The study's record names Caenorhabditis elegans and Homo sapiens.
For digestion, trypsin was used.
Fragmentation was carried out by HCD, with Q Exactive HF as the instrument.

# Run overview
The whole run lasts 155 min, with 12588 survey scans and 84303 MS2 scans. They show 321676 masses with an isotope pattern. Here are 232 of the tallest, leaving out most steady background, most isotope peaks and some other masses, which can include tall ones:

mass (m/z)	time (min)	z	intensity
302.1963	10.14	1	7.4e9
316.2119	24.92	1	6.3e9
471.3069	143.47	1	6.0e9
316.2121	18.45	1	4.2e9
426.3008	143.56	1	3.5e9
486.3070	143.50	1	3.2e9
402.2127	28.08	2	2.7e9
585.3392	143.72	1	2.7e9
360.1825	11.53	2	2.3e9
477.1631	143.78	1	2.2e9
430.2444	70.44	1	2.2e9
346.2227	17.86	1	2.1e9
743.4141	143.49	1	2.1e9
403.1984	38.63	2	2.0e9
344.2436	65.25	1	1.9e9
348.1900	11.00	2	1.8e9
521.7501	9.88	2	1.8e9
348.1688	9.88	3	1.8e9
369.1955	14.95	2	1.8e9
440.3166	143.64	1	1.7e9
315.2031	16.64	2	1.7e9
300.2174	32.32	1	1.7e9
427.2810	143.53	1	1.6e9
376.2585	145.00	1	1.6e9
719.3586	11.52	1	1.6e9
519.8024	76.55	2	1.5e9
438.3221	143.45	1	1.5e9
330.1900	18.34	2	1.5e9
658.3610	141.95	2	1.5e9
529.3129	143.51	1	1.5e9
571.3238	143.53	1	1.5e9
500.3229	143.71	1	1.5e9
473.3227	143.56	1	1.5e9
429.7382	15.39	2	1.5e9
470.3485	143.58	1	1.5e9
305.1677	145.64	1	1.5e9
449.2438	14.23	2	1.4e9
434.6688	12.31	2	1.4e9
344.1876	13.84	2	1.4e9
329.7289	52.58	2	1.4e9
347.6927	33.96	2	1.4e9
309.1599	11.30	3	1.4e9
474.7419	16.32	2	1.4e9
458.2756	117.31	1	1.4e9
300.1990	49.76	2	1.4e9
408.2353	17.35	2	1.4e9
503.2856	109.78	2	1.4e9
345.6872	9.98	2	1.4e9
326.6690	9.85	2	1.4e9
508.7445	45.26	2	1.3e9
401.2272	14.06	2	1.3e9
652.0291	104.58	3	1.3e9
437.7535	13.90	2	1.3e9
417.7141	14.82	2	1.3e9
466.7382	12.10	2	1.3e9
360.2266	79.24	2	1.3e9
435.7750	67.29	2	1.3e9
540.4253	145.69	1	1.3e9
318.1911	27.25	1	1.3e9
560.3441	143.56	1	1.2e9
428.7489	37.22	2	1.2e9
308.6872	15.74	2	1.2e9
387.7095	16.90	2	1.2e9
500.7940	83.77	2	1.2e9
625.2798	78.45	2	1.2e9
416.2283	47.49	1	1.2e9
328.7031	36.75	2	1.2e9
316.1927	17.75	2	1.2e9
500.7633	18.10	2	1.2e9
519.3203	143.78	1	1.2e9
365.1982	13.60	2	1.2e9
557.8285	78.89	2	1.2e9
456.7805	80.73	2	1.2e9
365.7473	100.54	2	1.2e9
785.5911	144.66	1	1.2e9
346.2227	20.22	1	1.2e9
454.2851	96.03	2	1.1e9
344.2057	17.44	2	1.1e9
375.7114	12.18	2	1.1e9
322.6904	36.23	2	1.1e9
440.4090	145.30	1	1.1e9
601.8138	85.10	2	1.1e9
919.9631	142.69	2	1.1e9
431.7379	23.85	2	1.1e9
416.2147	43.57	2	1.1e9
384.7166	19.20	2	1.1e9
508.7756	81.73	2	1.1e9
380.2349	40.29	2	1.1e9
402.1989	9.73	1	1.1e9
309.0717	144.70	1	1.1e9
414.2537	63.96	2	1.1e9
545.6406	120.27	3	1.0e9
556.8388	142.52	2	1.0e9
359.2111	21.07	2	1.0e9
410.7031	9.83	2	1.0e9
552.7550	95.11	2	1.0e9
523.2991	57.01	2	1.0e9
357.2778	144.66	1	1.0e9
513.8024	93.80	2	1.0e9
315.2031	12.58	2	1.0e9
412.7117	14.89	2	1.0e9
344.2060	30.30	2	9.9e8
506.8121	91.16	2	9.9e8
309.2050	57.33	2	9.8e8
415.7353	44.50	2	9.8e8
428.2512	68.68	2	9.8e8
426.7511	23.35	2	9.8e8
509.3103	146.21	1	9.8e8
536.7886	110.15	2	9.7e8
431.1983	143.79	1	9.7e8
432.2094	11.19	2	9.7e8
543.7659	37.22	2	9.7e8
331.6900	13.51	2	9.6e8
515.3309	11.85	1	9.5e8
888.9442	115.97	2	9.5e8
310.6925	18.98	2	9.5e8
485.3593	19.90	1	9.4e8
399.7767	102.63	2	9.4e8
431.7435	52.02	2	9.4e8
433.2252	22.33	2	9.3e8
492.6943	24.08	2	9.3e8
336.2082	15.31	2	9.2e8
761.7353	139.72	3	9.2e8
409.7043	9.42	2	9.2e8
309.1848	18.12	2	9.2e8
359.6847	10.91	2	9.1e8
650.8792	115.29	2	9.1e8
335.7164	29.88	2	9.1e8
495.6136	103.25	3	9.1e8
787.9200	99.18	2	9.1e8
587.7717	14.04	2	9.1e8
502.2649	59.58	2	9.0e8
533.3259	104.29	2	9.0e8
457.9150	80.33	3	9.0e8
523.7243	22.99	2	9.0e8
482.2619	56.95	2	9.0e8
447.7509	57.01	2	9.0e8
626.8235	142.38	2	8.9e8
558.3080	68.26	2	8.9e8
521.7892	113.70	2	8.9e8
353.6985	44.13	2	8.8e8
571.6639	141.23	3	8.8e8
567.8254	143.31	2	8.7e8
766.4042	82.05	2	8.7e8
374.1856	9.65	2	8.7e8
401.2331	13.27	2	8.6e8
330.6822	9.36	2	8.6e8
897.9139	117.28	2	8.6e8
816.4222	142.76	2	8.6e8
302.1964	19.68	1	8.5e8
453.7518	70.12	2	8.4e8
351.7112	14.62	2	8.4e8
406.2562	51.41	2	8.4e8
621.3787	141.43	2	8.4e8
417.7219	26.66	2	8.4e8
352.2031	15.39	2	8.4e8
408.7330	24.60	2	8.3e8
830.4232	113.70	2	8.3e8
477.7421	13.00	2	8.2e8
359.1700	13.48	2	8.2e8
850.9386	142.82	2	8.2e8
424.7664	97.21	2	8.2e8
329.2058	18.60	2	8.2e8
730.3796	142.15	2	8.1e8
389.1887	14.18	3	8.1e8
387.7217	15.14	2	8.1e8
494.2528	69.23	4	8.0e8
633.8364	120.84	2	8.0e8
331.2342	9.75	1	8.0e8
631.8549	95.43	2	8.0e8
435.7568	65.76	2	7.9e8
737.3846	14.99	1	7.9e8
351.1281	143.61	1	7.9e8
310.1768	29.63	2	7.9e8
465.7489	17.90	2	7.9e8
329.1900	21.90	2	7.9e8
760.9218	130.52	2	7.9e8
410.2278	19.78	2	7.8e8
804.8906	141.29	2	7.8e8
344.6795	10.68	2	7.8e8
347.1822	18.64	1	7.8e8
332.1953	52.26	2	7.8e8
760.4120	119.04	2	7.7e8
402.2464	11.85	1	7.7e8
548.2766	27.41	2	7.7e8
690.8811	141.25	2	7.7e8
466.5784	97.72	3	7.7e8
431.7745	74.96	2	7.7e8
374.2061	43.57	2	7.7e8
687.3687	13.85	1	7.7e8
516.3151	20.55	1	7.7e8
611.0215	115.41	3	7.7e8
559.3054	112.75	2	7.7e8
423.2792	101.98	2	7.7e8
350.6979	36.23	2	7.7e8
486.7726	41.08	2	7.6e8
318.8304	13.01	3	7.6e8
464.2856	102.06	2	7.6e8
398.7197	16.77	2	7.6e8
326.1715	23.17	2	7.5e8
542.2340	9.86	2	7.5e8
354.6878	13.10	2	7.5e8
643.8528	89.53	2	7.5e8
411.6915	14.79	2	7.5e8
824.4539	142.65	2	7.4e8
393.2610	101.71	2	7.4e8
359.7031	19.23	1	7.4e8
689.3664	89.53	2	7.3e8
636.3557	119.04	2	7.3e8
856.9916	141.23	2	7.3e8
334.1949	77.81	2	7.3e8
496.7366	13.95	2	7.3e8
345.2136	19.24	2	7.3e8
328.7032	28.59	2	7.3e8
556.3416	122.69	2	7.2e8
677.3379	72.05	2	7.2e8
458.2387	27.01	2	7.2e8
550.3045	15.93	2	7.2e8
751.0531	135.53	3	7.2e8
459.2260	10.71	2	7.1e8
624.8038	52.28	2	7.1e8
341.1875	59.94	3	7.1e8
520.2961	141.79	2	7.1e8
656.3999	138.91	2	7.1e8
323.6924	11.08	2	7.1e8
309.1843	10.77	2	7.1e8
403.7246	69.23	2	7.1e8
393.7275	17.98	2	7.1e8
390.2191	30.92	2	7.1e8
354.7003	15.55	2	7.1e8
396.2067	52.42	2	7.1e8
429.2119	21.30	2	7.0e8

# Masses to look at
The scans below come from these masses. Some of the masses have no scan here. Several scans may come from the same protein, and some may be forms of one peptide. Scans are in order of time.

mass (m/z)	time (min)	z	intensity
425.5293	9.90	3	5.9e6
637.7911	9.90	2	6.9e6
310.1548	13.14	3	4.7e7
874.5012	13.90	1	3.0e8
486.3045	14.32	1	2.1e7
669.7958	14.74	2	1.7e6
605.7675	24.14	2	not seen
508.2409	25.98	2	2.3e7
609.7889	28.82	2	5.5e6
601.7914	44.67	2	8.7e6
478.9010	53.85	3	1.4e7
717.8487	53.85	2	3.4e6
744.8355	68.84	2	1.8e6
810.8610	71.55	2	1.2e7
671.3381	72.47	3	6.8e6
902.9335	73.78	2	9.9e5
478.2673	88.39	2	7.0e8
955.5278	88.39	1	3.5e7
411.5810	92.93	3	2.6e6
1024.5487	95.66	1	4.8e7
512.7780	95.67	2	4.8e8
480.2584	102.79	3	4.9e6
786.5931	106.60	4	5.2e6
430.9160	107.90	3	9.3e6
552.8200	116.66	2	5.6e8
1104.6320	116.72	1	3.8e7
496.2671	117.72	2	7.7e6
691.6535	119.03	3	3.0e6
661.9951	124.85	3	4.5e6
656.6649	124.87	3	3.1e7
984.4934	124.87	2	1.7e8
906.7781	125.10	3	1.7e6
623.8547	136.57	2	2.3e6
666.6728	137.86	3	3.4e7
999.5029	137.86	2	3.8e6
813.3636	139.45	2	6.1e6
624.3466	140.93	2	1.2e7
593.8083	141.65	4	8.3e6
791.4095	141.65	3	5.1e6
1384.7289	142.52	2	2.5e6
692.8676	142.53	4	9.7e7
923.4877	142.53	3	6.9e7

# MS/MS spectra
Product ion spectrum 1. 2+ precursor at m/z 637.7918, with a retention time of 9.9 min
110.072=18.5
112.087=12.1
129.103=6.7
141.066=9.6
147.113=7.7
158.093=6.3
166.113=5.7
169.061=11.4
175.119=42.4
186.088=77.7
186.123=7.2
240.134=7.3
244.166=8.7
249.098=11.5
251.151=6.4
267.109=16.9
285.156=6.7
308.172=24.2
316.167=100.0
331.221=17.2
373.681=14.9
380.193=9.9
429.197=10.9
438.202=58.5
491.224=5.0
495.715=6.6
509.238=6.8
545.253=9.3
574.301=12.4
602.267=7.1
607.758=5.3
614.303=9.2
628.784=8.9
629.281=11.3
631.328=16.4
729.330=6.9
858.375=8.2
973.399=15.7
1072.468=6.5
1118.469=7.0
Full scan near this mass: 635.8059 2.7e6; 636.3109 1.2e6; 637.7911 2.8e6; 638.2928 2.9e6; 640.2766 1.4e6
Shortlist:
1) ANVDEDGNERR 99%
Peak identities:
| m/z | ion |
|---|---|
| 175.119 | y1 |
| 331.221 | y2 |
| 574.301 | y4 |
| 631.328 | y5 |
| 316.167 | y5 2+ |
| 373.681 | y6 2+ |
| 438.202 | y7 2+ |
| 495.715 | y8 2+ |
| 545.253 | y9 2+ |
| 602.267 | y10 2+ |
| 186.088 | b2 |
| 285.156 | b3 |
| 614.303 | y5-NH3 |
| 729.330 | y6-NH3 |
| 858.375 | y7-NH3 |
| 429.197 | y7-H2O 2+ |
| 973.399 | y8-NH3 |
| 1072.468 | y9-NH3 |
| 169.061 | b2-NH3 |
| 158.093 | a2 |
| 628.784 | precursor-H2O 2+ |
| 629.281 | precursor-NH3 2+ |
| 112.087 | imm R-NH3 |

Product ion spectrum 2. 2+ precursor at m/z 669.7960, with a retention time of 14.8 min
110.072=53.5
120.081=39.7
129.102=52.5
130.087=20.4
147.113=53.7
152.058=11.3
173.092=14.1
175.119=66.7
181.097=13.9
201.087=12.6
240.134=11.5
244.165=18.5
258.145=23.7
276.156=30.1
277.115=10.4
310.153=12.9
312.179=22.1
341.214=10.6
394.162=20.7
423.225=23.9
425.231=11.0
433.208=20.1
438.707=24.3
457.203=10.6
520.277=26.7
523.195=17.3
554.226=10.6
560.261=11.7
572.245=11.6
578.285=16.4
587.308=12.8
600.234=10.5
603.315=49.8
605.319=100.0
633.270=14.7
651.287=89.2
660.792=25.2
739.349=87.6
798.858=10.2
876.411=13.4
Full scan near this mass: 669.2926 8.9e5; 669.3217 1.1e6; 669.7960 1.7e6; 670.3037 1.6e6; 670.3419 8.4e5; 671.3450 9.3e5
Shortlist:
1) EAFDHPNSEHR 99%
Peak identities:
| m/z | ion |
|---|---|
| 175.119 | y1 |
| 312.179 | y2 |
| 739.349 | y6 |
| 876.411 | y7 |
| 438.707 | y7 2+ |
| 201.087 | b2 |
| 600.234 | b5 |
| 173.092 | a2 |
| 572.245 | a5 |
| 660.792 | precursor-H2O 2+ |
| 110.072 | imm H |
| 120.081 | imm F |

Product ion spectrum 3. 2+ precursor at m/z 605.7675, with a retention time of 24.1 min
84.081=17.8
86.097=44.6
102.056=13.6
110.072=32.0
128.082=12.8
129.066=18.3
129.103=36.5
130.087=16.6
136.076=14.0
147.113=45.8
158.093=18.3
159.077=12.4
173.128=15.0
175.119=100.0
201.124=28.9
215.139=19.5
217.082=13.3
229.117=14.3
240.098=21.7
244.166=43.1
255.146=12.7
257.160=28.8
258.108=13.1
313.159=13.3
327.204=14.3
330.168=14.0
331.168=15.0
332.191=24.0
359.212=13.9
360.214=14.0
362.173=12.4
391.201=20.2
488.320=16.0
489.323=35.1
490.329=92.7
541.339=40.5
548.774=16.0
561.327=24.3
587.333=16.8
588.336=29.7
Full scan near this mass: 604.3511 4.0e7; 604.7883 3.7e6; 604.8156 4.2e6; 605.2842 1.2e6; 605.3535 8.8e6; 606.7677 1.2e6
Shortlist:
1) GTDTSDQVMEK 60%
Peak identities:
| m/z | ion |
|---|---|
| 147.113 | y1 |
| 159.077 | b2 |
| 129.103 | y1-H2O |
| 130.087 | y1-NH3 |
| 84.081 | imm K-NH3 |
| 102.056 | imm E |

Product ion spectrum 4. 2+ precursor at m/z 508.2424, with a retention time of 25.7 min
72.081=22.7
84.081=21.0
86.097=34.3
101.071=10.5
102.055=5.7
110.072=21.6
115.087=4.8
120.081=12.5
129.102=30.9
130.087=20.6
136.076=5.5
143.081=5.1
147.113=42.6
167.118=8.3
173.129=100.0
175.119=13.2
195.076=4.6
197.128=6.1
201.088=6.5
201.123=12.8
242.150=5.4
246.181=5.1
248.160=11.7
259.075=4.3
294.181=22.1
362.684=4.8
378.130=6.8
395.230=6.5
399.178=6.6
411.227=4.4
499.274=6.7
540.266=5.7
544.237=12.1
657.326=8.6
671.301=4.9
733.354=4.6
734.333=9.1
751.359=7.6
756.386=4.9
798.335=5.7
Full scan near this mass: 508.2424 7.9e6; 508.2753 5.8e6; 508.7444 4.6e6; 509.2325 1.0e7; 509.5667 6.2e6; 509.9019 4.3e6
Shortlist:
1) SIQM(+15.99)EYTK 99%
Peak identities:
| m/z | ion |
|---|---|
| 147.113 | y1 |
| 248.160 | y2 |
| 411.227 | y3 |
| 540.266 | y4 |
| 201.123 | b2 |
| 129.102 | y1-H2O |
| 130.087 | y1-NH3 |
| 751.359 | y6-CH4SO |
| 798.335 | y6-NH3 |
| 399.178 | y6-H2O 2+ |
| 173.129 | a2 |
| 242.150 | internal IQ |
| 84.081 | imm K-NH3 |
| 86.097 | imm L/I |
| 101.071 | imm Q |
| 102.055 | imm E |
| 136.076 | imm Y |

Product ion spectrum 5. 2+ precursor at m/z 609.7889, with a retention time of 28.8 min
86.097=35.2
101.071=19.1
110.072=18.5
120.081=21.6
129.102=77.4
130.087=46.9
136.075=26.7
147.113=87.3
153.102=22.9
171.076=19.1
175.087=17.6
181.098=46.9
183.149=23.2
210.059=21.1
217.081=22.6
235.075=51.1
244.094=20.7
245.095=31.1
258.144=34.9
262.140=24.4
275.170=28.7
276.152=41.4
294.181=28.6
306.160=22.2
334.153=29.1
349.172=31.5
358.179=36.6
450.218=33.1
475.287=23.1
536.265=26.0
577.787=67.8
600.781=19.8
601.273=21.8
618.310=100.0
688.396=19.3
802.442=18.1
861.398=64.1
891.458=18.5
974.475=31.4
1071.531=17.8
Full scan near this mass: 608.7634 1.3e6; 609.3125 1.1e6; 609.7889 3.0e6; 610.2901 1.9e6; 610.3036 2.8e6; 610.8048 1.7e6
Shortlist:
1) M(+15.99)PINEPATSDK 99%
Peak identities:
| m/z | ion |
|---|---|
| 147.113 | y1 |
| 262.140 | y2 |
| 349.172 | y3 |
| 450.218 | y4 |
| 618.310 | y6 |
| 861.398 | y8 |
| 974.475 | y9 |
| 1071.531 | y10 |
| 536.265 | y10 2+ |
| 245.095 | b2 |
| 358.179 | b3 |
| 601.273 | b5 |
| 129.102 | y1-H2O |
| 130.087 | y1-NH3 |
| 181.098 | b2-CH4SO |
| 294.181 | b3-CH4SO |
| 577.787 | precursor-CH4SO 2+ |
| 600.781 | precursor-H2O 2+ |
| 244.094 | internal NE |
| 86.097 | imm L/I |

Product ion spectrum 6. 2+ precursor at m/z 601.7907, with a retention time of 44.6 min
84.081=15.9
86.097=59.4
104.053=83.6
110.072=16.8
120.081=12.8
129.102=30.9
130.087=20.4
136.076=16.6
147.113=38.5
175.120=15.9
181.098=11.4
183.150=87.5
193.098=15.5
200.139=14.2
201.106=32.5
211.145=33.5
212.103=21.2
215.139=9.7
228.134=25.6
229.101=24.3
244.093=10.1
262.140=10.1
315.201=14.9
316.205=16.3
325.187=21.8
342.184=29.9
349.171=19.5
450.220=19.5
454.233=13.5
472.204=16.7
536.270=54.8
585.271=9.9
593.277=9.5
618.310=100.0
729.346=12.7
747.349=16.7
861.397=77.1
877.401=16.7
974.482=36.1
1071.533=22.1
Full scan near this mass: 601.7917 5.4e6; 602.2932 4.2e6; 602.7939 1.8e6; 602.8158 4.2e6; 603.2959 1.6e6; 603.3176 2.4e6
Relative to scan 5, this peptide measures about 16.00 Da lighter. Recurring here: that scan's y2, y3, y4, y6, y8, y9, y10 and y10 2+. Shifted by that mass: scan 5's b2 to 229.101, b3 to 342.184, b5 to 585.271.
Shortlist:
1) MPINEPATSDK 99%
Peak identities:
| m/z | ion |
|---|---|
| 147.113 | y1 |
| 262.140 | y2 |
| 349.171 | y3 |
| 450.220 | y4 |
| 618.310 | y6 |
| 747.349 | y7 |
| 861.397 | y8 |
| 974.482 | y9 |
| 1071.533 | y10 |
| 536.270 | y10 2+ |
| 229.101 | b2 |
| 342.184 | b3 |
| 585.271 | b5 |
| 129.102 | y1-H2O |
| 130.087 | y1-NH3 |
| 729.346 | y7-H2O |
| 201.106 | a2 |
| 593.277 | precursor-NH3 2+ |
| 183.150 | internal PI-CO |
| 200.139 | internal IN-CO |
| 211.145 | internal PI |
| 228.134 | internal IN |
| 244.093 | internal NE |
| 325.187 | internal PIN |
| 454.233 | internal PINE |
| 472.204 | internal PATSD |
| 84.081 | imm K-NH3 |
| 86.097 | imm L/I |
| 104.053 | imm M |

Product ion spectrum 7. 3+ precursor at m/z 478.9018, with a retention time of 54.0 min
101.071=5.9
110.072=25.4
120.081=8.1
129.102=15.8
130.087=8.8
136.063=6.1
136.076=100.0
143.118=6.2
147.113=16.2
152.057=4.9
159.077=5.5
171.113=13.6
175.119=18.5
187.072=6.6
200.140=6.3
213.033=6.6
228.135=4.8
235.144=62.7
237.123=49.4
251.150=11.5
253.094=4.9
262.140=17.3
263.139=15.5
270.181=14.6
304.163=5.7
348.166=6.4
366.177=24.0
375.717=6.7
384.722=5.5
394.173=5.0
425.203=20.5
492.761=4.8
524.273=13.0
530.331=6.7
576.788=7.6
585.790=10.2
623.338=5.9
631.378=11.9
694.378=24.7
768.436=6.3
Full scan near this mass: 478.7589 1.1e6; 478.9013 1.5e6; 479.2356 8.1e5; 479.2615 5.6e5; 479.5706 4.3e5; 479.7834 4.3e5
Shortlist:
1) TYGETDHTLLER 99%
Peak identities:
| m/z | ion |
|---|---|
| 175.119 | y1 |
| 304.163 | y2 |
| 530.331 | y4 |
| 631.378 | y5 |
| 768.436 | y6 |
| 384.722 | y6 2+ |
| 492.761 | y8 2+ |
| 585.790 | y10 2+ |
| 375.717 | y6-H2O 2+ |
| 576.788 | y10-H2O 2+ |
| 237.123 | a2 |
| 159.077 | internal GE-CO |
| 187.072 | internal GE |
| 253.094 | internal DH |
| 110.072 | imm H |
| 136.076 | imm Y |

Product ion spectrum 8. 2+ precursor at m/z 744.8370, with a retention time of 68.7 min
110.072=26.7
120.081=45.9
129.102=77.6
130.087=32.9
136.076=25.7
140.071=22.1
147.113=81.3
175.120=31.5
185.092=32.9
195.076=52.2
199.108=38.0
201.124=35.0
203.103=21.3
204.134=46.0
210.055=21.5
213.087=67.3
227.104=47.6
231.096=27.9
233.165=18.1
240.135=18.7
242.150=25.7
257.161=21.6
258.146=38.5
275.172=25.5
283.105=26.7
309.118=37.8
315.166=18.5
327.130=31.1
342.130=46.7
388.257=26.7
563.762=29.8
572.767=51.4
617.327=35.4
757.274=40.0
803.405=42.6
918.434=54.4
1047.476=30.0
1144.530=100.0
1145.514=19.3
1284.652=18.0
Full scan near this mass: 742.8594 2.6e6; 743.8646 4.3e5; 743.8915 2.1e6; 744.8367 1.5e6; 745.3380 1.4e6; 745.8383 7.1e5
Shortlist:
1) ETNPEDWNDIQK 99%
Peak identities:
| m/z | ion |
|---|---|
| 147.113 | y1 |
| 275.172 | y2 |
| 388.257 | y3 |
| 617.327 | y5 |
| 803.405 | y6 |
| 918.434 | y7 |
| 1047.476 | y8 |
| 1144.530 | y9 |
| 572.767 | y9 2+ |
| 231.096 | b2 |
| 129.102 | y1-H2O |
| 130.087 | y1-NH3 |
| 257.161 | y2-H2O |
| 258.146 | y2-NH3 |
| 563.762 | y9-H2O 2+ |
| 213.087 | b2-H2O |
| 327.130 | b3-H2O |
| 203.103 | a2 |
| 199.108 | internal PE-CO |
| 227.104 | internal PE |
| 242.150 | internal IQ |
| 342.130 | internal PED |

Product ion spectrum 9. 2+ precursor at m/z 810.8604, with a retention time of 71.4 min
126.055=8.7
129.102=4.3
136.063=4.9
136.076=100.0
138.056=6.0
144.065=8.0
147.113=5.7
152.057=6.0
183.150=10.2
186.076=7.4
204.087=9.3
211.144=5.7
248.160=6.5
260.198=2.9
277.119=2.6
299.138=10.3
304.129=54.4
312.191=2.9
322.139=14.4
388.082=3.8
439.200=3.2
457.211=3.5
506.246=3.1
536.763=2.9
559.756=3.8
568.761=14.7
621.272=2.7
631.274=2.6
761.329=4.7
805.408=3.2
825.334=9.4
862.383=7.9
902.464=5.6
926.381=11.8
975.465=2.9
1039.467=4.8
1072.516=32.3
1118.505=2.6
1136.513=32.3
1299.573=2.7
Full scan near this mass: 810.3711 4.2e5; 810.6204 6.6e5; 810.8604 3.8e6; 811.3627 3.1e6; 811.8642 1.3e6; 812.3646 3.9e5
Shortlist:
1) GTYYPLTGM(+15.99)DEETK 99%
Peak identities:
| m/z | ion |
|---|---|
| 147.113 | y1 |
| 248.160 | y2 |
| 506.246 | y4 |
| 621.272 | y5 |
| 825.334 | y7 |
| 926.381 | y8 |
| 1039.467 | y9 |
| 1136.513 | y10 |
| 568.761 | y10 2+ |
| 1299.573 | y11 |
| 322.139 | b3 |
| 129.102 | y1-H2O |
| 761.329 | y7-CH4SO |
| 862.383 | y8-CH4SO |
| 975.465 | y9-CH4SO |
| 1072.516 | y10-CH4SO |
| 1118.505 | y10-H2O |
| 536.763 | y10-CH4SO 2+ |
| 559.756 | y10-H2O 2+ |
| 304.129 | b3-H2O |
| 183.150 | internal PL-CO |
| 211.144 | internal PL |
| 312.191 | internal PLT |
| 631.274 | internal PLTGM(+15.99)D |
| 136.076 | imm Y |

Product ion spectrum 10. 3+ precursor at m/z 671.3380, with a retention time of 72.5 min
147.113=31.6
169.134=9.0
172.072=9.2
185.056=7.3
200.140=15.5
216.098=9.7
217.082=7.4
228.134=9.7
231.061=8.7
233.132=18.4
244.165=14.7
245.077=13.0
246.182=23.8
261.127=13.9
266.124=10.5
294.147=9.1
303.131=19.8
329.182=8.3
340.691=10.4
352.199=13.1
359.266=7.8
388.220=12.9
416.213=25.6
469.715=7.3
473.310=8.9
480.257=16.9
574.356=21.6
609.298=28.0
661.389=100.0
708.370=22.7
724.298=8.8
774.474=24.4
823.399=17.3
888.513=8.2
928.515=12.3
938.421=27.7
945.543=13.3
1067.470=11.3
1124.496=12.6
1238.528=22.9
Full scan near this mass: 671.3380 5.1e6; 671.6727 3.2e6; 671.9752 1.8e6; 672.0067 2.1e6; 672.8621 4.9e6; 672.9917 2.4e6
Shortlist:
1) LTHQEVDDEGNISTNIVK 99%
Peak identities:
| m/z | ion |
|---|---|
| 147.113 | y1 |
| 246.182 | y2 |
| 359.266 | y3 |
| 473.310 | y4 |
| 574.356 | y5 |
| 661.389 | y6 |
| 774.474 | y7 |
| 888.513 | y8 |
| 945.543 | y9 |
| 352.199 | b3 |
| 480.257 | b4 |
| 609.298 | b5 |
| 708.370 | b6 |
| 823.399 | b7 |
| 938.421 | b8 |
| 469.715 | b8 2+ |
| 1067.470 | b9 |
| 1124.496 | b10 |
| 1238.528 | b11 |
| 928.515 | y9-NH3 |
| 172.072 | internal GN |
| 200.140 | internal NI-CO |
| 216.098 | internal TN |
| 217.082 | internal DE-CO |
| 228.134 | internal NI |
| 231.061 | internal DD |
| 245.077 | internal DE |
| 266.124 | internal HQ |
| 303.131 | internal STN |
| 329.182 | internal TNI |
| 416.213 | internal NIST |

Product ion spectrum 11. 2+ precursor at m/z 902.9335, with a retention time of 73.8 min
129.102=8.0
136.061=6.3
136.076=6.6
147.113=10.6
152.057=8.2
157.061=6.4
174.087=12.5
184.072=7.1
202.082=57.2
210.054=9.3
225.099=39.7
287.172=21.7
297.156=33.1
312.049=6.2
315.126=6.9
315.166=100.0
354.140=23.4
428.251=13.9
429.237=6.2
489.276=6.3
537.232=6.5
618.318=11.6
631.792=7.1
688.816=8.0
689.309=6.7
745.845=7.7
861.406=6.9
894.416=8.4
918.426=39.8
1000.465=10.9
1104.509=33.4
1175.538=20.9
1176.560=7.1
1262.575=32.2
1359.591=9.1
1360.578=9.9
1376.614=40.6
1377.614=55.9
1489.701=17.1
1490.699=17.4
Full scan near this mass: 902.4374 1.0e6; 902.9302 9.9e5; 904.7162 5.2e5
Shortlist:
1) NSLIN(+0.98)SAWGNEEREGK 85%
2) NSLINSAWGNEEREGK isolated at M+1 15%
A deamidated peptide is hard to tell from a heavier isotope of the unmodified one.
Peak identities (best match):
| m/z | ion |
|---|---|
| 147.113 | y1 |
| 489.276 | y4 |
| 618.318 | y5 |
| 861.406 | y7 |
| 918.426 | y8 |
| 1104.509 | y9 |
| 1175.538 | y10 |
| 1262.575 | y11 |
| 631.792 | y11 2+ |
| 1377.614 | y12 |
| 689.309 | y12 2+ |
| 1490.699 | y13 |
| 745.845 | y13 2+ |
| 202.082 | b2 |
| 315.166 | b3 |
| 428.251 | b4 |
| 129.102 | y1-H2O |
| 1359.591 | y12-H2O |
| 1360.578 | y12-NH3 |
| 184.072 | b2-H2O |
| 297.156 | b3-H2O |
| 174.087 | a2 |
| 287.172 | a3 |
| 894.416 | precursor-NH3 2+ |
| 429.237 | internal SLIN(+0.98) |

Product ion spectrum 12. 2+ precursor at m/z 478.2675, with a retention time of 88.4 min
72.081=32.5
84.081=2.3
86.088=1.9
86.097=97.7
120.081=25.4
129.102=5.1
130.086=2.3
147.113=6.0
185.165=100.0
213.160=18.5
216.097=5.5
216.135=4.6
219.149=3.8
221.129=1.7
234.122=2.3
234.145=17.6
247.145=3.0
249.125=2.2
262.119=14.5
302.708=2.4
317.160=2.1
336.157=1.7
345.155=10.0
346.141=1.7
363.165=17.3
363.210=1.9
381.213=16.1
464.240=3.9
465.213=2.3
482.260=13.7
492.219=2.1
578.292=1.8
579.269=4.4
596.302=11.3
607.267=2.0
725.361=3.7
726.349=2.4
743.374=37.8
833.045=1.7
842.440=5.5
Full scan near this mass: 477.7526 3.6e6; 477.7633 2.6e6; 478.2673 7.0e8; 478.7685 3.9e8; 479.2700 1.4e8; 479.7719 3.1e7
Shortlist:
1) LVFNTFSK 99%
Peak identities:
| m/z | ion |
|---|---|
| 147.113 | y1 |
| 234.145 | y2 |
| 381.213 | y3 |
| 482.260 | y4 |
| 596.302 | y5 |
| 743.374 | y6 |
| 842.440 | y7 |
| 213.160 | b2 |
| 129.102 | y1-H2O |
| 130.086 | y1-NH3 |
| 216.135 | y2-H2O |
| 578.292 | y5-H2O |
| 725.361 | y6-H2O |
| 726.349 | y6-NH3 |
| 185.165 | a2 |
| 216.097 | internal NT |
| 219.149 | internal VF-CO |
| 221.129 | internal TF-CO |
| 234.122 | internal FN-CO |
| 247.145 | internal VF |
| 249.125 | internal TF |
| 262.119 | internal FN |
| 336.157 | internal TFS |
| 345.155 | internal FNT-H2O |
| 363.165 | internal FNT |
| 72.081 | imm V |
| 84.081 | imm K-NH3 |
| 86.097 | imm L/I |
| 120.081 | imm F |

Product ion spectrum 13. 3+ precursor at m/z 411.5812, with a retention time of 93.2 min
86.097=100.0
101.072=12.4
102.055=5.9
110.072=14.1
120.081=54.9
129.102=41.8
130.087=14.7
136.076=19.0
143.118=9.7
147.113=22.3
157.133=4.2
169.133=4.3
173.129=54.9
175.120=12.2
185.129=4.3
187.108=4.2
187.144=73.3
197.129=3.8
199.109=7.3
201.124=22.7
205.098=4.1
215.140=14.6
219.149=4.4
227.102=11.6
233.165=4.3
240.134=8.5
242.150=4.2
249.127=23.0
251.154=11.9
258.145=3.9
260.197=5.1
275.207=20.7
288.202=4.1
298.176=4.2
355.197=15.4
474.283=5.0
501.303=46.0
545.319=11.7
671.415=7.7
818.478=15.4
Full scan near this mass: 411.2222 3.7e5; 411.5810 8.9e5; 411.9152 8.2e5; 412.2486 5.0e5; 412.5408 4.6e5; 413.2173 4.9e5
Shortlist:
1) TLTVFGIPEKK 99%
Peak identities:
| m/z | ion |
|---|---|
| 147.113 | y1 |
| 275.207 | y2 |
| 501.303 | y4 |
| 251.154 | y4 2+ |
| 671.415 | y6 |
| 818.478 | y7 |
| 215.140 | b2 |
| 129.102 | y1-H2O |
| 130.087 | y1-NH3 |
| 242.150 | y4-H2O 2+ |
| 197.129 | b2-H2O |
| 298.176 | b3-H2O |
| 187.144 | a2 |
| 173.129 | internal TV-CO |
| 199.109 | internal PE-CO |
| 201.124 | internal TV |
| 205.098 | internal FG |
| 227.102 | internal PE |
| 240.134 | internal EK-H2O |
| 258.145 | internal EK |
| 355.197 | internal PEK |
| 86.097 | imm L/I |
| 102.055 | imm E |
| 120.081 | imm F |

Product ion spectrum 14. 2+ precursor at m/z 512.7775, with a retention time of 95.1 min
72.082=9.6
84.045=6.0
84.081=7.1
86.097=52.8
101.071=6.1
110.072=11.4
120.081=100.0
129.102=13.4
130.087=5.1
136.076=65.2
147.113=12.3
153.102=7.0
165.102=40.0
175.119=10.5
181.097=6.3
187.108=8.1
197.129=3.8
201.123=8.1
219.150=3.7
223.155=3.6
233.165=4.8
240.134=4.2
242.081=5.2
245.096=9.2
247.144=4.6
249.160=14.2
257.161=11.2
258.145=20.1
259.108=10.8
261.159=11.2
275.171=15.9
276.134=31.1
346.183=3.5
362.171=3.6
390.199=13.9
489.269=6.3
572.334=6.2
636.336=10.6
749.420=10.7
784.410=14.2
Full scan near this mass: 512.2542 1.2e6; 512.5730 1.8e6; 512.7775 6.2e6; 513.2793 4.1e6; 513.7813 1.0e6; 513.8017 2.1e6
Shortlist:
1) FQIFVDQK 99%
Peak identities:
| m/z | ion |
|---|---|
| 147.113 | y1 |
| 275.171 | y2 |
| 390.199 | y3 |
| 489.269 | y4 |
| 636.336 | y5 |
| 749.420 | y6 |
| 276.134 | b2 |
| 129.102 | y1-H2O |
| 130.087 | y1-NH3 |
| 257.161 | y2-H2O |
| 258.145 | y2-NH3 |
| 259.108 | b2-NH3 |
| 219.150 | internal FV-CO |
| 233.165 | internal IF-CO |
| 247.144 | internal FV |
| 261.159 | internal IF |
| 362.171 | internal FVD |
| 72.082 | imm V |
| 84.045 | imm Q-NH3 |
| 84.081 | imm K-NH3 |
| 86.097 | imm L/I |
| 101.071 | imm Q |
| 120.081 | imm F |

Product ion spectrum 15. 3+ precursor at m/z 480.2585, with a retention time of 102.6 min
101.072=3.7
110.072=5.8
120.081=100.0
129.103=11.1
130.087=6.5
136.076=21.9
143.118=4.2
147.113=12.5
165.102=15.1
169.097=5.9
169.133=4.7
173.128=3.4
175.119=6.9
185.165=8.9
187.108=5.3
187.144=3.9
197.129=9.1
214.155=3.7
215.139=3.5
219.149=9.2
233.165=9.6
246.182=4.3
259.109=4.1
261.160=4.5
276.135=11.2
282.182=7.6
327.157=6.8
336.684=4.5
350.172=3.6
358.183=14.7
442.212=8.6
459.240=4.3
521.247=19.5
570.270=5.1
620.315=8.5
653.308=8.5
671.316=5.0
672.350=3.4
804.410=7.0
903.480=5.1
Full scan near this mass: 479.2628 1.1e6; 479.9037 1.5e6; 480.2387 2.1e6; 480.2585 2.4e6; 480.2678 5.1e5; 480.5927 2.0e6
Against scan 14, the neutral mass is about 414.21 Da heavier. Recurring here: scan 14's b2 and y1. Moved by the same mass: that scan's y3 to 804.410 (y6 here), y4 to 903.480 (y7 here).
Shortlist:
1) FQIFVDQK(+58.01)EVK 70%
Peak identities:
| m/z | ion |
|---|---|
| 147.113 | y1 |
| 246.182 | y2 |
| 804.410 | y6 |
| 903.480 | y7 |
| 276.135 | b2 |
| 129.103 | y1-H2O |
| 130.087 | y1-NH3 |
| 336.684 | y5-NH3 2+ |
| 259.109 | b2-NH3 |
| 233.165 | internal IF-CO |
| 261.160 | internal IF |
| 101.072 | imm Q |
| 120.081 | imm F |

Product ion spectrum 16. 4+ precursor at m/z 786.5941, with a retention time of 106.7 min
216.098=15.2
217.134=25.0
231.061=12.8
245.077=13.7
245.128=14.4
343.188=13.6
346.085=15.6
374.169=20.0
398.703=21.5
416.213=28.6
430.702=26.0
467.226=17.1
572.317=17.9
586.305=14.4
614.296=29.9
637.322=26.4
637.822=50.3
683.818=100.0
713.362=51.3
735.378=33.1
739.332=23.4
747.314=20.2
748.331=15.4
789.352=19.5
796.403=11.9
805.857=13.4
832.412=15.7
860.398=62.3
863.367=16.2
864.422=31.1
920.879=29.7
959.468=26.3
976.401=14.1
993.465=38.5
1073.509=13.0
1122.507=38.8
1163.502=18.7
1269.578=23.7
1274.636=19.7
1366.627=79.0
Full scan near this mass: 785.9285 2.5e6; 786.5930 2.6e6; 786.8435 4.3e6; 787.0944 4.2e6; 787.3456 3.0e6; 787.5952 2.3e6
Shortlist:
1) LSEHFVM(+15.99)VNTEDDDEPFEEEYRPDGK 99%
Peak identities:
| m/z | ion |
|---|---|
| 416.213 | y4 |
| 572.317 | y5 |
| 735.378 | y6 |
| 864.422 | y7 |
| 993.465 | y8 |
| 1122.507 | y9 |
| 1269.578 | y10 |
| 1366.627 | y11 |
| 683.818 | y11 2+ |
| 805.857 | y13 2+ |
| 863.367 | y14 2+ |
| 920.879 | y15 2+ |
| 467.226 | b4 |
| 614.296 | b5 |
| 713.362 | b6 |
| 860.398 | b7 |
| 430.702 | b7 2+ |
| 959.468 | b8 |
| 1073.509 | b9 |
| 739.332 | y12-H2O 2+ |
| 976.401 | y16-H2O 2+ |
| 796.403 | b7-CH4SO |
| 216.098 | internal NT |
| 217.134 | internal PF-CO |
| 231.061 | internal DD |
| 245.077 | internal ED |
| 245.128 | internal PF |
| 346.085 | internal DDD |
| 374.169 | internal EPF |

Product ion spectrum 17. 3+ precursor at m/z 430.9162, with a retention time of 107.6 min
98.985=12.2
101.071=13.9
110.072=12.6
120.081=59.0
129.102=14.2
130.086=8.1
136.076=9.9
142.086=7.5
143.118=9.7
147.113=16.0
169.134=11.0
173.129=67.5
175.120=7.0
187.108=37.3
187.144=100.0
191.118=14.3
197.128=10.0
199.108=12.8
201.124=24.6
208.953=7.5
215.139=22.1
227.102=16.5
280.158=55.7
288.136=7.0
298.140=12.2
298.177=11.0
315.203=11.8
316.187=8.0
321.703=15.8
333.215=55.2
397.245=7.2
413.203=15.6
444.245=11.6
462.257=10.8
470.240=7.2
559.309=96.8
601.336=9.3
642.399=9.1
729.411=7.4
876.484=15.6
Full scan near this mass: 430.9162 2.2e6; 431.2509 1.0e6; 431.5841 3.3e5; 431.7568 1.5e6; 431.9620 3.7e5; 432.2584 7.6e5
Relative to scan 13, the neutral mass is about 58.00 Da heavier. Shared peaks include that scan's b2 and y1. Shifted by that mass, divided by the ion's charge: scan 13's y2 to 333.215, y4 to 559.309, y4 2+ to 280.158, y6 to 729.411, y7 to 876.484.
Shortlist:
1) TLTVFGIPEK(+58.01)K 75%
Peak identities:
| m/z | ion |
|---|---|
| 147.113 | y1 |
| 333.215 | y2 |
| 462.257 | y3 |
| 559.309 | y4 |
| 280.158 | y4 2+ |
| 729.411 | y6 |
| 876.484 | y7 |
| 215.139 | b2 |
| 316.187 | b3 |
| 129.102 | y1-H2O |
| 130.086 | y1-NH3 |
| 315.203 | y2-H2O |
| 444.245 | y3-H2O |
| 197.128 | b2-H2O |
| 298.177 | b3-H2O |
| 397.245 | b4-H2O |
| 601.336 | b6-H2O |
| 187.144 | a2 |
| 173.129 | internal TV-CO |
| 199.108 | internal PE-CO |
| 201.124 | internal TV |
| 227.102 | internal PE |
| 413.203 | internal PEK(+58.01) |
| 120.081 | imm F |

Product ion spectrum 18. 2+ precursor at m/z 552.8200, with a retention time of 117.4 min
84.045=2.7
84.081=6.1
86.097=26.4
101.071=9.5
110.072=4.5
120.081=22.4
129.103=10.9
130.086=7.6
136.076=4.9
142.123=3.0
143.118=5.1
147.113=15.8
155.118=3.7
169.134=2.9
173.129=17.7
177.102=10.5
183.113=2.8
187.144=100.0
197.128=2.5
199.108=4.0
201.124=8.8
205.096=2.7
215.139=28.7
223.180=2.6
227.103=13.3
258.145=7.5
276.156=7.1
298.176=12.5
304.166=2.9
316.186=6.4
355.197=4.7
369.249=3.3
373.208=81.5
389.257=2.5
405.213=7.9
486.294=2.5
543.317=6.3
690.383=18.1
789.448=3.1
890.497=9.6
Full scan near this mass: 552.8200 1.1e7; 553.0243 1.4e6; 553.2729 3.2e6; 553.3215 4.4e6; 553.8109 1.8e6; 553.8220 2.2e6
Compared with scan 13, the neutral mass is about 128.10 Da lighter. The peaks in common include that scan's b2 and y1. Shifted by that mass: scan 13's y4 to 373.208 (y3 here), y6 to 543.317 (y5 here), y7 to 690.383 (y6 here).
Shortlist:
1) TLTVFGIPEK 99%
Peak identities:
| m/z | ion |
|---|---|
| 147.113 | y1 |
| 276.156 | y2 |
| 373.208 | y3 |
| 486.294 | y4 |
| 543.317 | y5 |
| 690.383 | y6 |
| 789.448 | y7 |
| 890.497 | y8 |
| 215.139 | b2 |
| 316.186 | b3 |
| 129.103 | y1-H2O |
| 130.086 | y1-NH3 |
| 258.145 | y2-H2O |
| 355.197 | y3-H2O |
| 197.128 | b2-H2O |
| 298.176 | b3-H2O |
| 187.144 | a2 |
| 173.129 | internal TV-CO |
| 177.102 | internal FG-CO |
| 183.113 | internal TV-H2O |
| 199.108 | internal PE-CO |
| 201.124 | internal TV |
| 205.096 | internal FG |
| 227.103 | internal PE |
| 304.166 | internal VFG |
| 405.213 | internal TVFG |
| 84.045 | imm E-H2O |
| 84.081 | imm K-NH3 |
| 86.097 | imm L/I |
| 120.081 | imm F |

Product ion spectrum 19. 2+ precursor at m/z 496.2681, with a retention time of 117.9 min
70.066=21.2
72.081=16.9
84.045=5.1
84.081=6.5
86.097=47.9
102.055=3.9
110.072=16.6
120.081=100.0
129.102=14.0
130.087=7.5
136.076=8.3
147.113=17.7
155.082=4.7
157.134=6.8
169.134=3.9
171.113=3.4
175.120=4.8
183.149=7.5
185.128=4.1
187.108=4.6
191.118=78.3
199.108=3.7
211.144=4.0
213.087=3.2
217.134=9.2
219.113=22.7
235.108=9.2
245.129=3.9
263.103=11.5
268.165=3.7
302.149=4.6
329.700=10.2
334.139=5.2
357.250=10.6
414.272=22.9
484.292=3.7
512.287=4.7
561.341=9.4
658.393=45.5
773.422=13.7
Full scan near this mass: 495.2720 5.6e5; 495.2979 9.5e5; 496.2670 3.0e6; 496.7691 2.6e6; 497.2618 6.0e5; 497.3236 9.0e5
Shortlist:
1) AFDPFGPIK 99%
Peak identities:
| m/z | ion |
|---|---|
| 147.113 | y1 |
| 357.250 | y3 |
| 414.272 | y4 |
| 561.341 | y5 |
| 658.393 | y6 |
| 329.700 | y6 2+ |
| 773.422 | y7 |
| 219.113 | b2 |
| 334.139 | b3 |
| 129.102 | y1-H2O |
| 130.087 | y1-NH3 |
| 191.118 | a2 |
| 155.082 | internal GP |
| 183.149 | internal PI-CO |
| 211.144 | internal PI |
| 213.087 | internal DP |
| 217.134 | internal PF-CO |
| 235.108 | internal FD-CO |
| 245.129 | internal PF |
| 263.103 | internal FD |
| 268.165 | internal GPI |
| 302.149 | internal PFG |
| 512.287 | internal PFGPI |
| 70.066 | imm P |
| 84.081 | imm K-NH3 |
| 86.097 | imm L/I |
| 120.081 | imm F |

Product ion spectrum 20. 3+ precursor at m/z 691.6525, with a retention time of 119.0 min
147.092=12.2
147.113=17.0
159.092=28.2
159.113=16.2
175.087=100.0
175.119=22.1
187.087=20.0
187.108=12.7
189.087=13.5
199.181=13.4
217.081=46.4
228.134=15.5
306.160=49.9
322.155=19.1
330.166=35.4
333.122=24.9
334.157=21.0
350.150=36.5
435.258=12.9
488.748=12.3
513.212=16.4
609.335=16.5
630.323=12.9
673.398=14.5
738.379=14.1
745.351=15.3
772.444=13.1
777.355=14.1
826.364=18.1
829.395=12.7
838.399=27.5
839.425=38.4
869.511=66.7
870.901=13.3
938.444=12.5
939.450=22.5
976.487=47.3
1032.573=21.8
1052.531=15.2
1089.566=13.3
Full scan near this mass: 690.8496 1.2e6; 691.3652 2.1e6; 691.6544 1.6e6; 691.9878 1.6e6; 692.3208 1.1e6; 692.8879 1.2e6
Shortlist:
1) FWSVDDSM(+15.99)IHTEYSALR 99%
Peak identities:
| m/z | ion |
|---|---|
| 175.119 | y1 |
| 609.335 | y5 |
| 738.379 | y6 |
| 839.425 | y7 |
| 976.487 | y8 |
| 488.748 | y8 2+ |
| 1089.566 | y9 |
| 777.355 | y13 2+ |
| 334.157 | b2 |
| 745.351 | y13-CH4SO 2+ |
| 306.160 | a2 |
| 159.092 | imm W |

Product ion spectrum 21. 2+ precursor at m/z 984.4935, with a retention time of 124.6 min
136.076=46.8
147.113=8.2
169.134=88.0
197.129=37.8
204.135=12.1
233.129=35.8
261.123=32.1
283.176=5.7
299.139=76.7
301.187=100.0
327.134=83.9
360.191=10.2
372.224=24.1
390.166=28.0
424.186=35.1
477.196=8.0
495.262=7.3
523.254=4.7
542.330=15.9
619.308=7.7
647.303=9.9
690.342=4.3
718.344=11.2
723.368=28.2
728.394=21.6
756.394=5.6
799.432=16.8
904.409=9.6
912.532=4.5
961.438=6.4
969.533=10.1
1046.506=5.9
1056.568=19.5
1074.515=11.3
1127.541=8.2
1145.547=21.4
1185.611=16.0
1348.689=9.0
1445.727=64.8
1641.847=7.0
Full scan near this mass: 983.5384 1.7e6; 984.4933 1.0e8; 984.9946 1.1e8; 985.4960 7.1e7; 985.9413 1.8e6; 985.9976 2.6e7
Shortlist:
1) YYPVPYESGLAGEGLAPGK 99%
Peak identities:
| m/z | ion |
|---|---|
| 147.113 | y1 |
| 204.135 | y2 |
| 301.187 | y3 |
| 372.224 | y4 |
| 542.330 | y6 |
| 728.394 | y8 |
| 799.432 | y9 |
| 969.533 | y11 |
| 1056.568 | y12 |
| 1185.611 | y13 |
| 1445.727 | y15 |
| 723.368 | y15 2+ |
| 1641.847 | y17 |
| 327.134 | b2 |
| 424.186 | b3 |
| 523.254 | b4 |
| 283.176 | y3-H2O |
| 299.139 | a2 |
| 495.262 | a4 |
| 169.134 | internal PV-CO |
| 197.129 | internal PV |
| 233.129 | internal YP-CO |
| 261.123 | internal YP |
| 360.191 | internal YPV |
| 390.166 | internal PYE |
| 477.196 | internal PYES |
| 647.303 | internal PYESGL |
| 136.076 | imm Y |

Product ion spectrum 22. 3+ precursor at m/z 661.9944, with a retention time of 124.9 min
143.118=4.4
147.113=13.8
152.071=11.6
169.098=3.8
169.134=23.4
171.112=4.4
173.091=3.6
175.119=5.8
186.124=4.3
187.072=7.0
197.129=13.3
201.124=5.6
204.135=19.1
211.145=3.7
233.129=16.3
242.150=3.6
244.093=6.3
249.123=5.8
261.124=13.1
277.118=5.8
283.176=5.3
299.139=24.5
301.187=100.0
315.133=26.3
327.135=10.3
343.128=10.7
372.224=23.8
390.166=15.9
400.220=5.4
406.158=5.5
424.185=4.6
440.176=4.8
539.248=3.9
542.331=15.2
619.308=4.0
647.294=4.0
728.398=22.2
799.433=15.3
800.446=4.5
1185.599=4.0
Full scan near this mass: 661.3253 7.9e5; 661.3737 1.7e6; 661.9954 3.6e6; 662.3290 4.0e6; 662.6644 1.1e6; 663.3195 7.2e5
Against scan 21, this peptide measures about 15.99 Da heavier. Shared peaks include scan 21's b2, y1, y2, y3, y4, y6, y8 and y9. Moved by the same mass: that scan's b4 to 539.248.
Shortlist:
1) YYP(+15.99)VPYESGLAGEGLAPGK 55%
2) YYPVP(+15.99)YESGLAGEGLAPGK 15%
The peaks do not settle the modification site.
Peak identities (best match):
| m/z | ion |
|---|---|
| 147.113 | y1 |
| 204.135 | y2 |
| 301.187 | y3 |
| 372.224 | y4 |
| 542.331 | y6 |
| 728.398 | y8 |
| 799.433 | y9 |
| 400.220 | y9 2+ |
| 327.135 | b2 |
| 539.248 | b4 |
| 186.124 | y2-H2O |
| 283.176 | y3-H2O |
| 299.139 | a2 |
| 143.118 | internal GL-CO |
| 169.098 | internal AP |
| 169.134 | internal VP-CO |
| 171.112 | internal GL |
| 187.072 | internal GE |
| 197.129 | internal VP |
| 233.129 | internal PY-CO |
| 242.150 | internal GLA |
| 244.093 | internal GEG |
| 249.123 | internal YP(+15.99)-CO |
| 261.124 | internal PY |
| 277.118 | internal YP(+15.99) |
| 390.166 | internal PYE |

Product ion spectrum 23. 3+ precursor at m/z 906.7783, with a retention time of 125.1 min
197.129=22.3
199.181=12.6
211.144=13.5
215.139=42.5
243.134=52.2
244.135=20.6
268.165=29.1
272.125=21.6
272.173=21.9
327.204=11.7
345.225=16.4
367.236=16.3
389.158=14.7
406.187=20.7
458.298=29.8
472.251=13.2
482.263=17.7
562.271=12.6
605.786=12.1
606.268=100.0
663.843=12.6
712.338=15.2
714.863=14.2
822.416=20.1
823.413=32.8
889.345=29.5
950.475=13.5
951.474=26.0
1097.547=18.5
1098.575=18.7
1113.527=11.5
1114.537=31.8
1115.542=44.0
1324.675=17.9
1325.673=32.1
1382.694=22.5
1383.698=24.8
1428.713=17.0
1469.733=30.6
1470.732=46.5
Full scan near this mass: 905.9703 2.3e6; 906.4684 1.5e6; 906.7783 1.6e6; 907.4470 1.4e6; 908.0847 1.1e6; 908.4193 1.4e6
Shortlist: none found

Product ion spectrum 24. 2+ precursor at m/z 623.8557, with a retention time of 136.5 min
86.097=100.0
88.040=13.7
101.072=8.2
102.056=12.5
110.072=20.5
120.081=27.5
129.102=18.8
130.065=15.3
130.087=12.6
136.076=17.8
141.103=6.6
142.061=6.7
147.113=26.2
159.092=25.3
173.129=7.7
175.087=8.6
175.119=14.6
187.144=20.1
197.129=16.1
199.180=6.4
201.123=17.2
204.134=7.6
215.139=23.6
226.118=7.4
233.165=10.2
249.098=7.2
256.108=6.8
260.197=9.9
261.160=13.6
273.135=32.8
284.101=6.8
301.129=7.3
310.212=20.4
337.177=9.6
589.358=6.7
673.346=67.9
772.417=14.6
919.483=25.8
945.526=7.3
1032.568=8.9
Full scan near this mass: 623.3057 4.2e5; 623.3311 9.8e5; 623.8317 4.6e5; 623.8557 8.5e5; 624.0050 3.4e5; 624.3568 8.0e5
Shortlist:
1) LTIFVPQIC(+57.02)R 99%
Peak identities:
| m/z | ion |
|---|---|
| 175.119 | y1 |
| 673.346 | y5 |
| 337.177 | y5 2+ |
| 772.417 | y6 |
| 919.483 | y7 |
| 1032.568 | y8 |
| 215.139 | b2 |
| 197.129 | b2-H2O |
| 310.212 | b3-H2O |
| 187.144 | a2 |
| 226.118 | internal PQ |
| 233.165 | internal IF-CO |
| 261.160 | internal IF |
| 86.097 | imm L/I |
| 101.072 | imm Q |
| 120.081 | imm F |

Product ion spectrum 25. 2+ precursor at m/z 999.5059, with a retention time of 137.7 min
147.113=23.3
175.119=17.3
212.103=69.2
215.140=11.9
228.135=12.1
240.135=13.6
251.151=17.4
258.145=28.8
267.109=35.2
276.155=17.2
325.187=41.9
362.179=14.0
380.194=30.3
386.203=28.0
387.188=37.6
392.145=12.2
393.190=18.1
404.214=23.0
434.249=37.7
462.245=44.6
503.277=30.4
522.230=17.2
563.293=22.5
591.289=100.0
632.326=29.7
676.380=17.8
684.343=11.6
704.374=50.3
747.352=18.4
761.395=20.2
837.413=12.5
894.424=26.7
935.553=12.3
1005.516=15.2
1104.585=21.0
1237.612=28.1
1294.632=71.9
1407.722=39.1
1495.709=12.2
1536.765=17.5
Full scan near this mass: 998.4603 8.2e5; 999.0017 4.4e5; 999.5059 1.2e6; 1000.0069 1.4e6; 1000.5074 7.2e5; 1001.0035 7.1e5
Shortlist:
1) PNLHEIGPFVFDEVQEK 99%
Peak identities:
| m/z | ion |
|---|---|
| 147.113 | y1 |
| 276.155 | y2 |
| 404.214 | y3 |
| 503.277 | y4 |
| 632.326 | y5 |
| 747.352 | y6 |
| 894.424 | y7 |
| 1237.612 | y10 |
| 1294.632 | y11 |
| 1407.722 | y12 |
| 1536.765 | y13 |
| 837.413 | y14 2+ |
| 212.103 | b2 |
| 325.187 | b3 |
| 462.245 | b4 |
| 591.289 | b5 |
| 704.374 | b6 |
| 761.395 | b7 |
| 1005.516 | b9 |
| 1104.585 | b10 |
| 258.145 | y2-H2O |
| 386.203 | y3-H2O |
| 387.188 | y3-NH3 |
| 434.249 | a4 |
| 563.293 | a5 |
| 676.380 | a6 |
| 228.135 | internal NL |
| 251.151 | internal LH |
| 267.109 | internal HE |
| 380.194 | internal LHE |
| 392.145 | internal FDE |

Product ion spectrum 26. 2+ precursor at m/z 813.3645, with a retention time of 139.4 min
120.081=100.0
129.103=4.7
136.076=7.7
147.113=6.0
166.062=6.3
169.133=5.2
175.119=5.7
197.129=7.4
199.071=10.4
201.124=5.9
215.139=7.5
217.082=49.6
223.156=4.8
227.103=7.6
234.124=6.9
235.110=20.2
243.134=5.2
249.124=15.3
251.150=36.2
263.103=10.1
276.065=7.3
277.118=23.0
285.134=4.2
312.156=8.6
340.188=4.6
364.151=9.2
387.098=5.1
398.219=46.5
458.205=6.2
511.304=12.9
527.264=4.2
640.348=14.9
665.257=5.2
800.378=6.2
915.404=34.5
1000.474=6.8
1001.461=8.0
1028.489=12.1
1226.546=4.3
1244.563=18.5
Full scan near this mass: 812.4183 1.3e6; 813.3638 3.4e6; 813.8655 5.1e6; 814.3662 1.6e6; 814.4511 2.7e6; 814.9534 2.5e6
Shortlist:
1) LHFIEC(+57.02)DLTDFES 99%
Peak identities:
| m/z | ion |
|---|---|
| 251.150 | b2 |
| 398.219 | b3 |
| 511.304 | b4 |
| 640.348 | b5 |
| 800.378 | b6 |
| 915.404 | b7 |
| 458.205 | b7 2+ |
| 1028.489 | b8 |
| 1244.563 | b10 |
| 217.082 | y2-H2O |
| 364.151 | y3-H2O |
| 1226.546 | b10-H2O |
| 223.156 | a2 |
| 197.129 | internal LT-H2O |
| 215.139 | internal LT |
| 235.110 | internal DF-CO |
| 243.134 | internal IE |
| 249.124 | internal FE-CO |
| 263.103 | internal DF |
| 276.065 | internal C(+57.02)D |
| 277.118 | internal FE |
| 285.134 | internal HF |
| 527.264 | internal HFIE |
| 120.081 | imm F |

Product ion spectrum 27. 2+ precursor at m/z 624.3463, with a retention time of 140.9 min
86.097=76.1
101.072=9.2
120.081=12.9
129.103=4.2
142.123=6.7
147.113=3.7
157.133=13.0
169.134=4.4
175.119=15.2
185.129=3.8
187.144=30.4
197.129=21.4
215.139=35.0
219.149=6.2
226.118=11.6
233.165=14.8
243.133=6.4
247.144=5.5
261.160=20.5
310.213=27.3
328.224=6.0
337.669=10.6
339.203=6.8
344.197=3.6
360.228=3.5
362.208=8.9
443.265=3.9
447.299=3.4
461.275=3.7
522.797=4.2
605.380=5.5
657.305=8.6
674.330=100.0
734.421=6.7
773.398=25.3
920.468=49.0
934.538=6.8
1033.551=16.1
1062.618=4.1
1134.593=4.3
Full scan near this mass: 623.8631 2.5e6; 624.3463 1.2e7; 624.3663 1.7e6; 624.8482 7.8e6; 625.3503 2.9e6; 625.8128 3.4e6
Relative to scan 24, the neutral mass is about 0.98 Da heavier. Shared peaks include that scan's b2 and y1. Moved by the same mass, divided by the ion's charge: that scan's y5 to 674.330, y5 2+ to 337.669, y6 to 773.398, y7 to 920.468, y8 to 1033.551.
Shortlist:
1) LTIFVPQ(+0.98)IC(+57.02)R 90%
Peak identities:
| m/z | ion |
|---|---|
| 175.119 | y1 |
| 674.330 | y5 |
| 337.669 | y5 2+ |
| 773.398 | y6 |
| 920.468 | y7 |
| 1033.551 | y8 |
| 1134.593 | y9 |
| 215.139 | b2 |
| 328.224 | b3 |
| 657.305 | y5-NH3 |
| 197.129 | b2-H2O |
| 310.213 | b3-H2O |
| 187.144 | a2 |
| 219.149 | internal FV-CO |
| 233.165 | internal IF-CO |
| 243.133 | internal Q(+0.98)I |
| 247.144 | internal FV |
| 261.160 | internal IF |
| 344.197 | internal FVP |
| 360.228 | internal IFV |
| 362.208 | internal TIF |
| 461.275 | internal TIFV |
| 86.097 | imm L/I |
| 120.081 | imm F |

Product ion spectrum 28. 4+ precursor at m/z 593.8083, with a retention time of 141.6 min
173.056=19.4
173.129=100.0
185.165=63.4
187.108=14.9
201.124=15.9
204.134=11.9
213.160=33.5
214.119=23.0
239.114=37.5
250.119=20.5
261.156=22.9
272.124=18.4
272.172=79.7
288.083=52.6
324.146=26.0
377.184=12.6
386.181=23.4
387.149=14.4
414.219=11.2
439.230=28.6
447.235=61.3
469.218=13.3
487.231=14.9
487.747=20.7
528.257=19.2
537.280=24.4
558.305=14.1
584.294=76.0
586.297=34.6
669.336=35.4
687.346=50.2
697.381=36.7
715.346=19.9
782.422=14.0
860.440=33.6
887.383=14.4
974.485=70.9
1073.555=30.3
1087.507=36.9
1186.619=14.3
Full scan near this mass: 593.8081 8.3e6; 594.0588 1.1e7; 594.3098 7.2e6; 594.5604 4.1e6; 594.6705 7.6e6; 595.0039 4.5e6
Shortlist:
1) SITHFTIDGDVLVNYIHWGGK 99%
Peak identities:
| m/z | ion |
|---|---|
| 204.134 | y2 |
| 261.156 | y3 |
| 447.235 | y4 |
| 584.294 | y5 |
| 697.381 | y6 |
| 860.440 | y7 |
| 974.485 | y8 |
| 487.747 | y8 2+ |
| 1073.555 | y9 |
| 537.280 | y9 2+ |
| 201.124 | b2 |
| 439.230 | b4 |
| 586.297 | b5 |
| 687.346 | b6 |
| 1087.507 | b10 |
| 187.108 | y2-NH3 |
| 669.336 | b6-H2O |
| 782.422 | b7-H2O |
| 173.129 | a2 |
| 558.305 | a5 |
| 173.056 | internal DG |
| 185.165 | internal VL-CO |
| 213.160 | internal VL |
| 214.119 | internal VN |
| 239.114 | internal TH |
| 272.124 | internal GDV |
| 288.083 | internal DGD |
| 324.146 | internal HW |
| 377.184 | internal VNY |
| 386.181 | internal THF |
| 387.149 | internal DGDV |
| 487.231 | internal THFT |
| 528.257 | internal NYIH |

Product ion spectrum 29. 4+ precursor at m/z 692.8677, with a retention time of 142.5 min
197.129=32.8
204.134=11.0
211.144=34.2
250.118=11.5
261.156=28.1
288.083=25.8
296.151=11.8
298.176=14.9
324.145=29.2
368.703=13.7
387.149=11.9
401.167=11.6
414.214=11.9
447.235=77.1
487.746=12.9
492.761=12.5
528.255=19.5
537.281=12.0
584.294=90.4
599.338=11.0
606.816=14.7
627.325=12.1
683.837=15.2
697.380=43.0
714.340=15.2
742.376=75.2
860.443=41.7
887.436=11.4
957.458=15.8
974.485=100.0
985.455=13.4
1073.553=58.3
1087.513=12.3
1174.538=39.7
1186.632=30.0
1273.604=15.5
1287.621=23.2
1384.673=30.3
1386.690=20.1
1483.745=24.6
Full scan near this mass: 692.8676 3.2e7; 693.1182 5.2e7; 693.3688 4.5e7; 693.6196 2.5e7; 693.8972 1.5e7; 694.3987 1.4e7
Against scan 28, this peptide measures about 396.24 Da heavier. The peaks in common include scan 28's y4, y5, y6, y7, y8, y8 2+, y9 and y9 2+. Moved by the same mass: scan 28's b10 to 1483.745 (b14 here).
Shortlist:
1) VPLSSITHFTIDGDVLVNYIHWGGK 90%
Peak identities:
| m/z | ion |
|---|---|
| 204.134 | y2 |
| 261.156 | y3 |
| 447.235 | y4 |
| 584.294 | y5 |
| 697.380 | y6 |
| 860.443 | y7 |
| 974.485 | y8 |
| 487.746 | y8 2+ |
| 1073.553 | y9 |
| 537.281 | y9 2+ |
| 1186.632 | y10 |
| 197.129 | b2 |
| 1483.745 | b14 |
| 742.376 | b14 2+ |
| 957.458 | y8-NH3 |
| 211.144 | internal PL |
| 288.083 | internal DGD |
| 296.151 | internal HW-CO |
| 298.176 | internal PLS |
| 324.145 | internal HW |
| 387.149 | internal DGDV |
| 401.167 | internal IDGD |
| 414.214 | internal YIH |
| 528.255 | internal NYIH |
| 599.338 | internal PLSSIT |

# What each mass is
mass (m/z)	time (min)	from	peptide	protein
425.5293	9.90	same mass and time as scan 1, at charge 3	ANVDEDGNERR	ptc-1
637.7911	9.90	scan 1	ANVDEDGNERR	ptc-1
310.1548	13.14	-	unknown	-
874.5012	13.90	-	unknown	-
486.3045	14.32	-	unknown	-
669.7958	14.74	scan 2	EAFDHPNSEHR	ubxn-3
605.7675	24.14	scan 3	GTDTSDQVMEK (uncertain)	ubxn-3, if the peptide is right
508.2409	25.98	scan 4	SIQM(+15.99)EYTK	scav-3
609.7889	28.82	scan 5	M(+15.99)PINEPATSDK	hpd-1
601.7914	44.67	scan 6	MPINEPATSDK	hpd-1
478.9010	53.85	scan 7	TYGETDHTLLER	hpd-1
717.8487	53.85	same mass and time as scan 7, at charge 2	TYGETDHTLLER	hpd-1
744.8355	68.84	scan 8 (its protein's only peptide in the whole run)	ETNPEDWNDIQK	C14H10.3 (rests on one peptide)
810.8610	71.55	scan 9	GTYYPLTGM(+15.99)DEETK	ZC434.8
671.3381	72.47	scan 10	LTHQEVDDEGNISTNIVK	zen-4
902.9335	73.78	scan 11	NSLIN(+0.98)SAWGNEEREGK	lec-2
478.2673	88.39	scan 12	LVFNTFSK	lec-2
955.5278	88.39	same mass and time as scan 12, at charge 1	LVFNTFSK	lec-2
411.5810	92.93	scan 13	TLTVFGIPEKK	lec-2
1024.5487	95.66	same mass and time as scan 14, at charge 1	FQIFVDQK	lec-2
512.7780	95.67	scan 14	FQIFVDQK	lec-2
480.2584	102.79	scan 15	FQIFVDQK(+58.01)EVK (uncertain)	lec-2, if the peptide is right
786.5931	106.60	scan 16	LSEHFVM(+15.99)VNTEDDDEPFEEEYRPDGK	txdc-12.1
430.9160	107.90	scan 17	TLTVFGIPEK(+58.01)K (uncertain)	lec-2, if the peptide is right
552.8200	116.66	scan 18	TLTVFGIPEK	lec-2
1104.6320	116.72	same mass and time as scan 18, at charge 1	TLTVFGIPEK	lec-2
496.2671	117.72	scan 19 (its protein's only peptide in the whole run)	AFDPFGPIK	rnp-6 (rests on one peptide)
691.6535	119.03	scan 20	FWSVDDSM(+15.99)IHTEYSALR	hpd-1
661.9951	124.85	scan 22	YYP(+15.99)VPYESGLAGEGLAPGK (uncertain)	lec-2, if the peptide is right
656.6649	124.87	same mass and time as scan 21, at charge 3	YYPVPYESGLAGEGLAPGK	lec-2
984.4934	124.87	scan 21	YYPVPYESGLAGEGLAPGK	lec-2
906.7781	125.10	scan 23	unknown	-
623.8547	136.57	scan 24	LTIFVPQIC(+57.02)R	scav-3
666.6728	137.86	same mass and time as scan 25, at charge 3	PNLHEIGPFVFDEVQEK	scav-3
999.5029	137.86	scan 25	PNLHEIGPFVFDEVQEK	scav-3
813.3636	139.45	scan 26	LHFIEC(+57.02)DLTDFES	dhs-22
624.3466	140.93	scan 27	LTIFVPQ(+0.98)IC(+57.02)R	scav-3
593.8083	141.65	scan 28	SITHFTIDGDVLVNYIHWGGK	lec-2
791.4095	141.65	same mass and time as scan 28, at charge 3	SITHFTIDGDVLVNYIHWGGK	lec-2
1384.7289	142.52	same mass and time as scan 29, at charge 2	VPLSSITHFTIDGDVLVNYIHWGGK	lec-2
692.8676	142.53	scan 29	VPLSSITHFTIDGDVLVNYIHWGGK	lec-2
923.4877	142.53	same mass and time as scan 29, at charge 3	VPLSSITHFTIDGDVLVNYIHWGGK	lec-2

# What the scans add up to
- Scans 4, 24, 25 and 27: 3 peptides of Sensory neuron membrane protein 2 (scav-3, Q9XTT3). These scans cover residues 94-110 and 295-312 of its 534 residues.
- Scans 5, 6, 7 and 20: 3 peptides of 4-hydroxyphenylpyruvate dioxygenase (hpd-1, Q22633). These scans cover residues 137-148, 208-224 and 237-247 of its 393 residues.
- Scans 11, 12, 13, 14, 18, 21, 28 and 29: 8 peptides of 32 kDa GBP (lec-2, Q20684). These scans cover residues 1034-1041, 1071-1078, 1087-1141 and 1172-1187 of its 1245 residues. Scans 15, 17 and 22 may belong here too.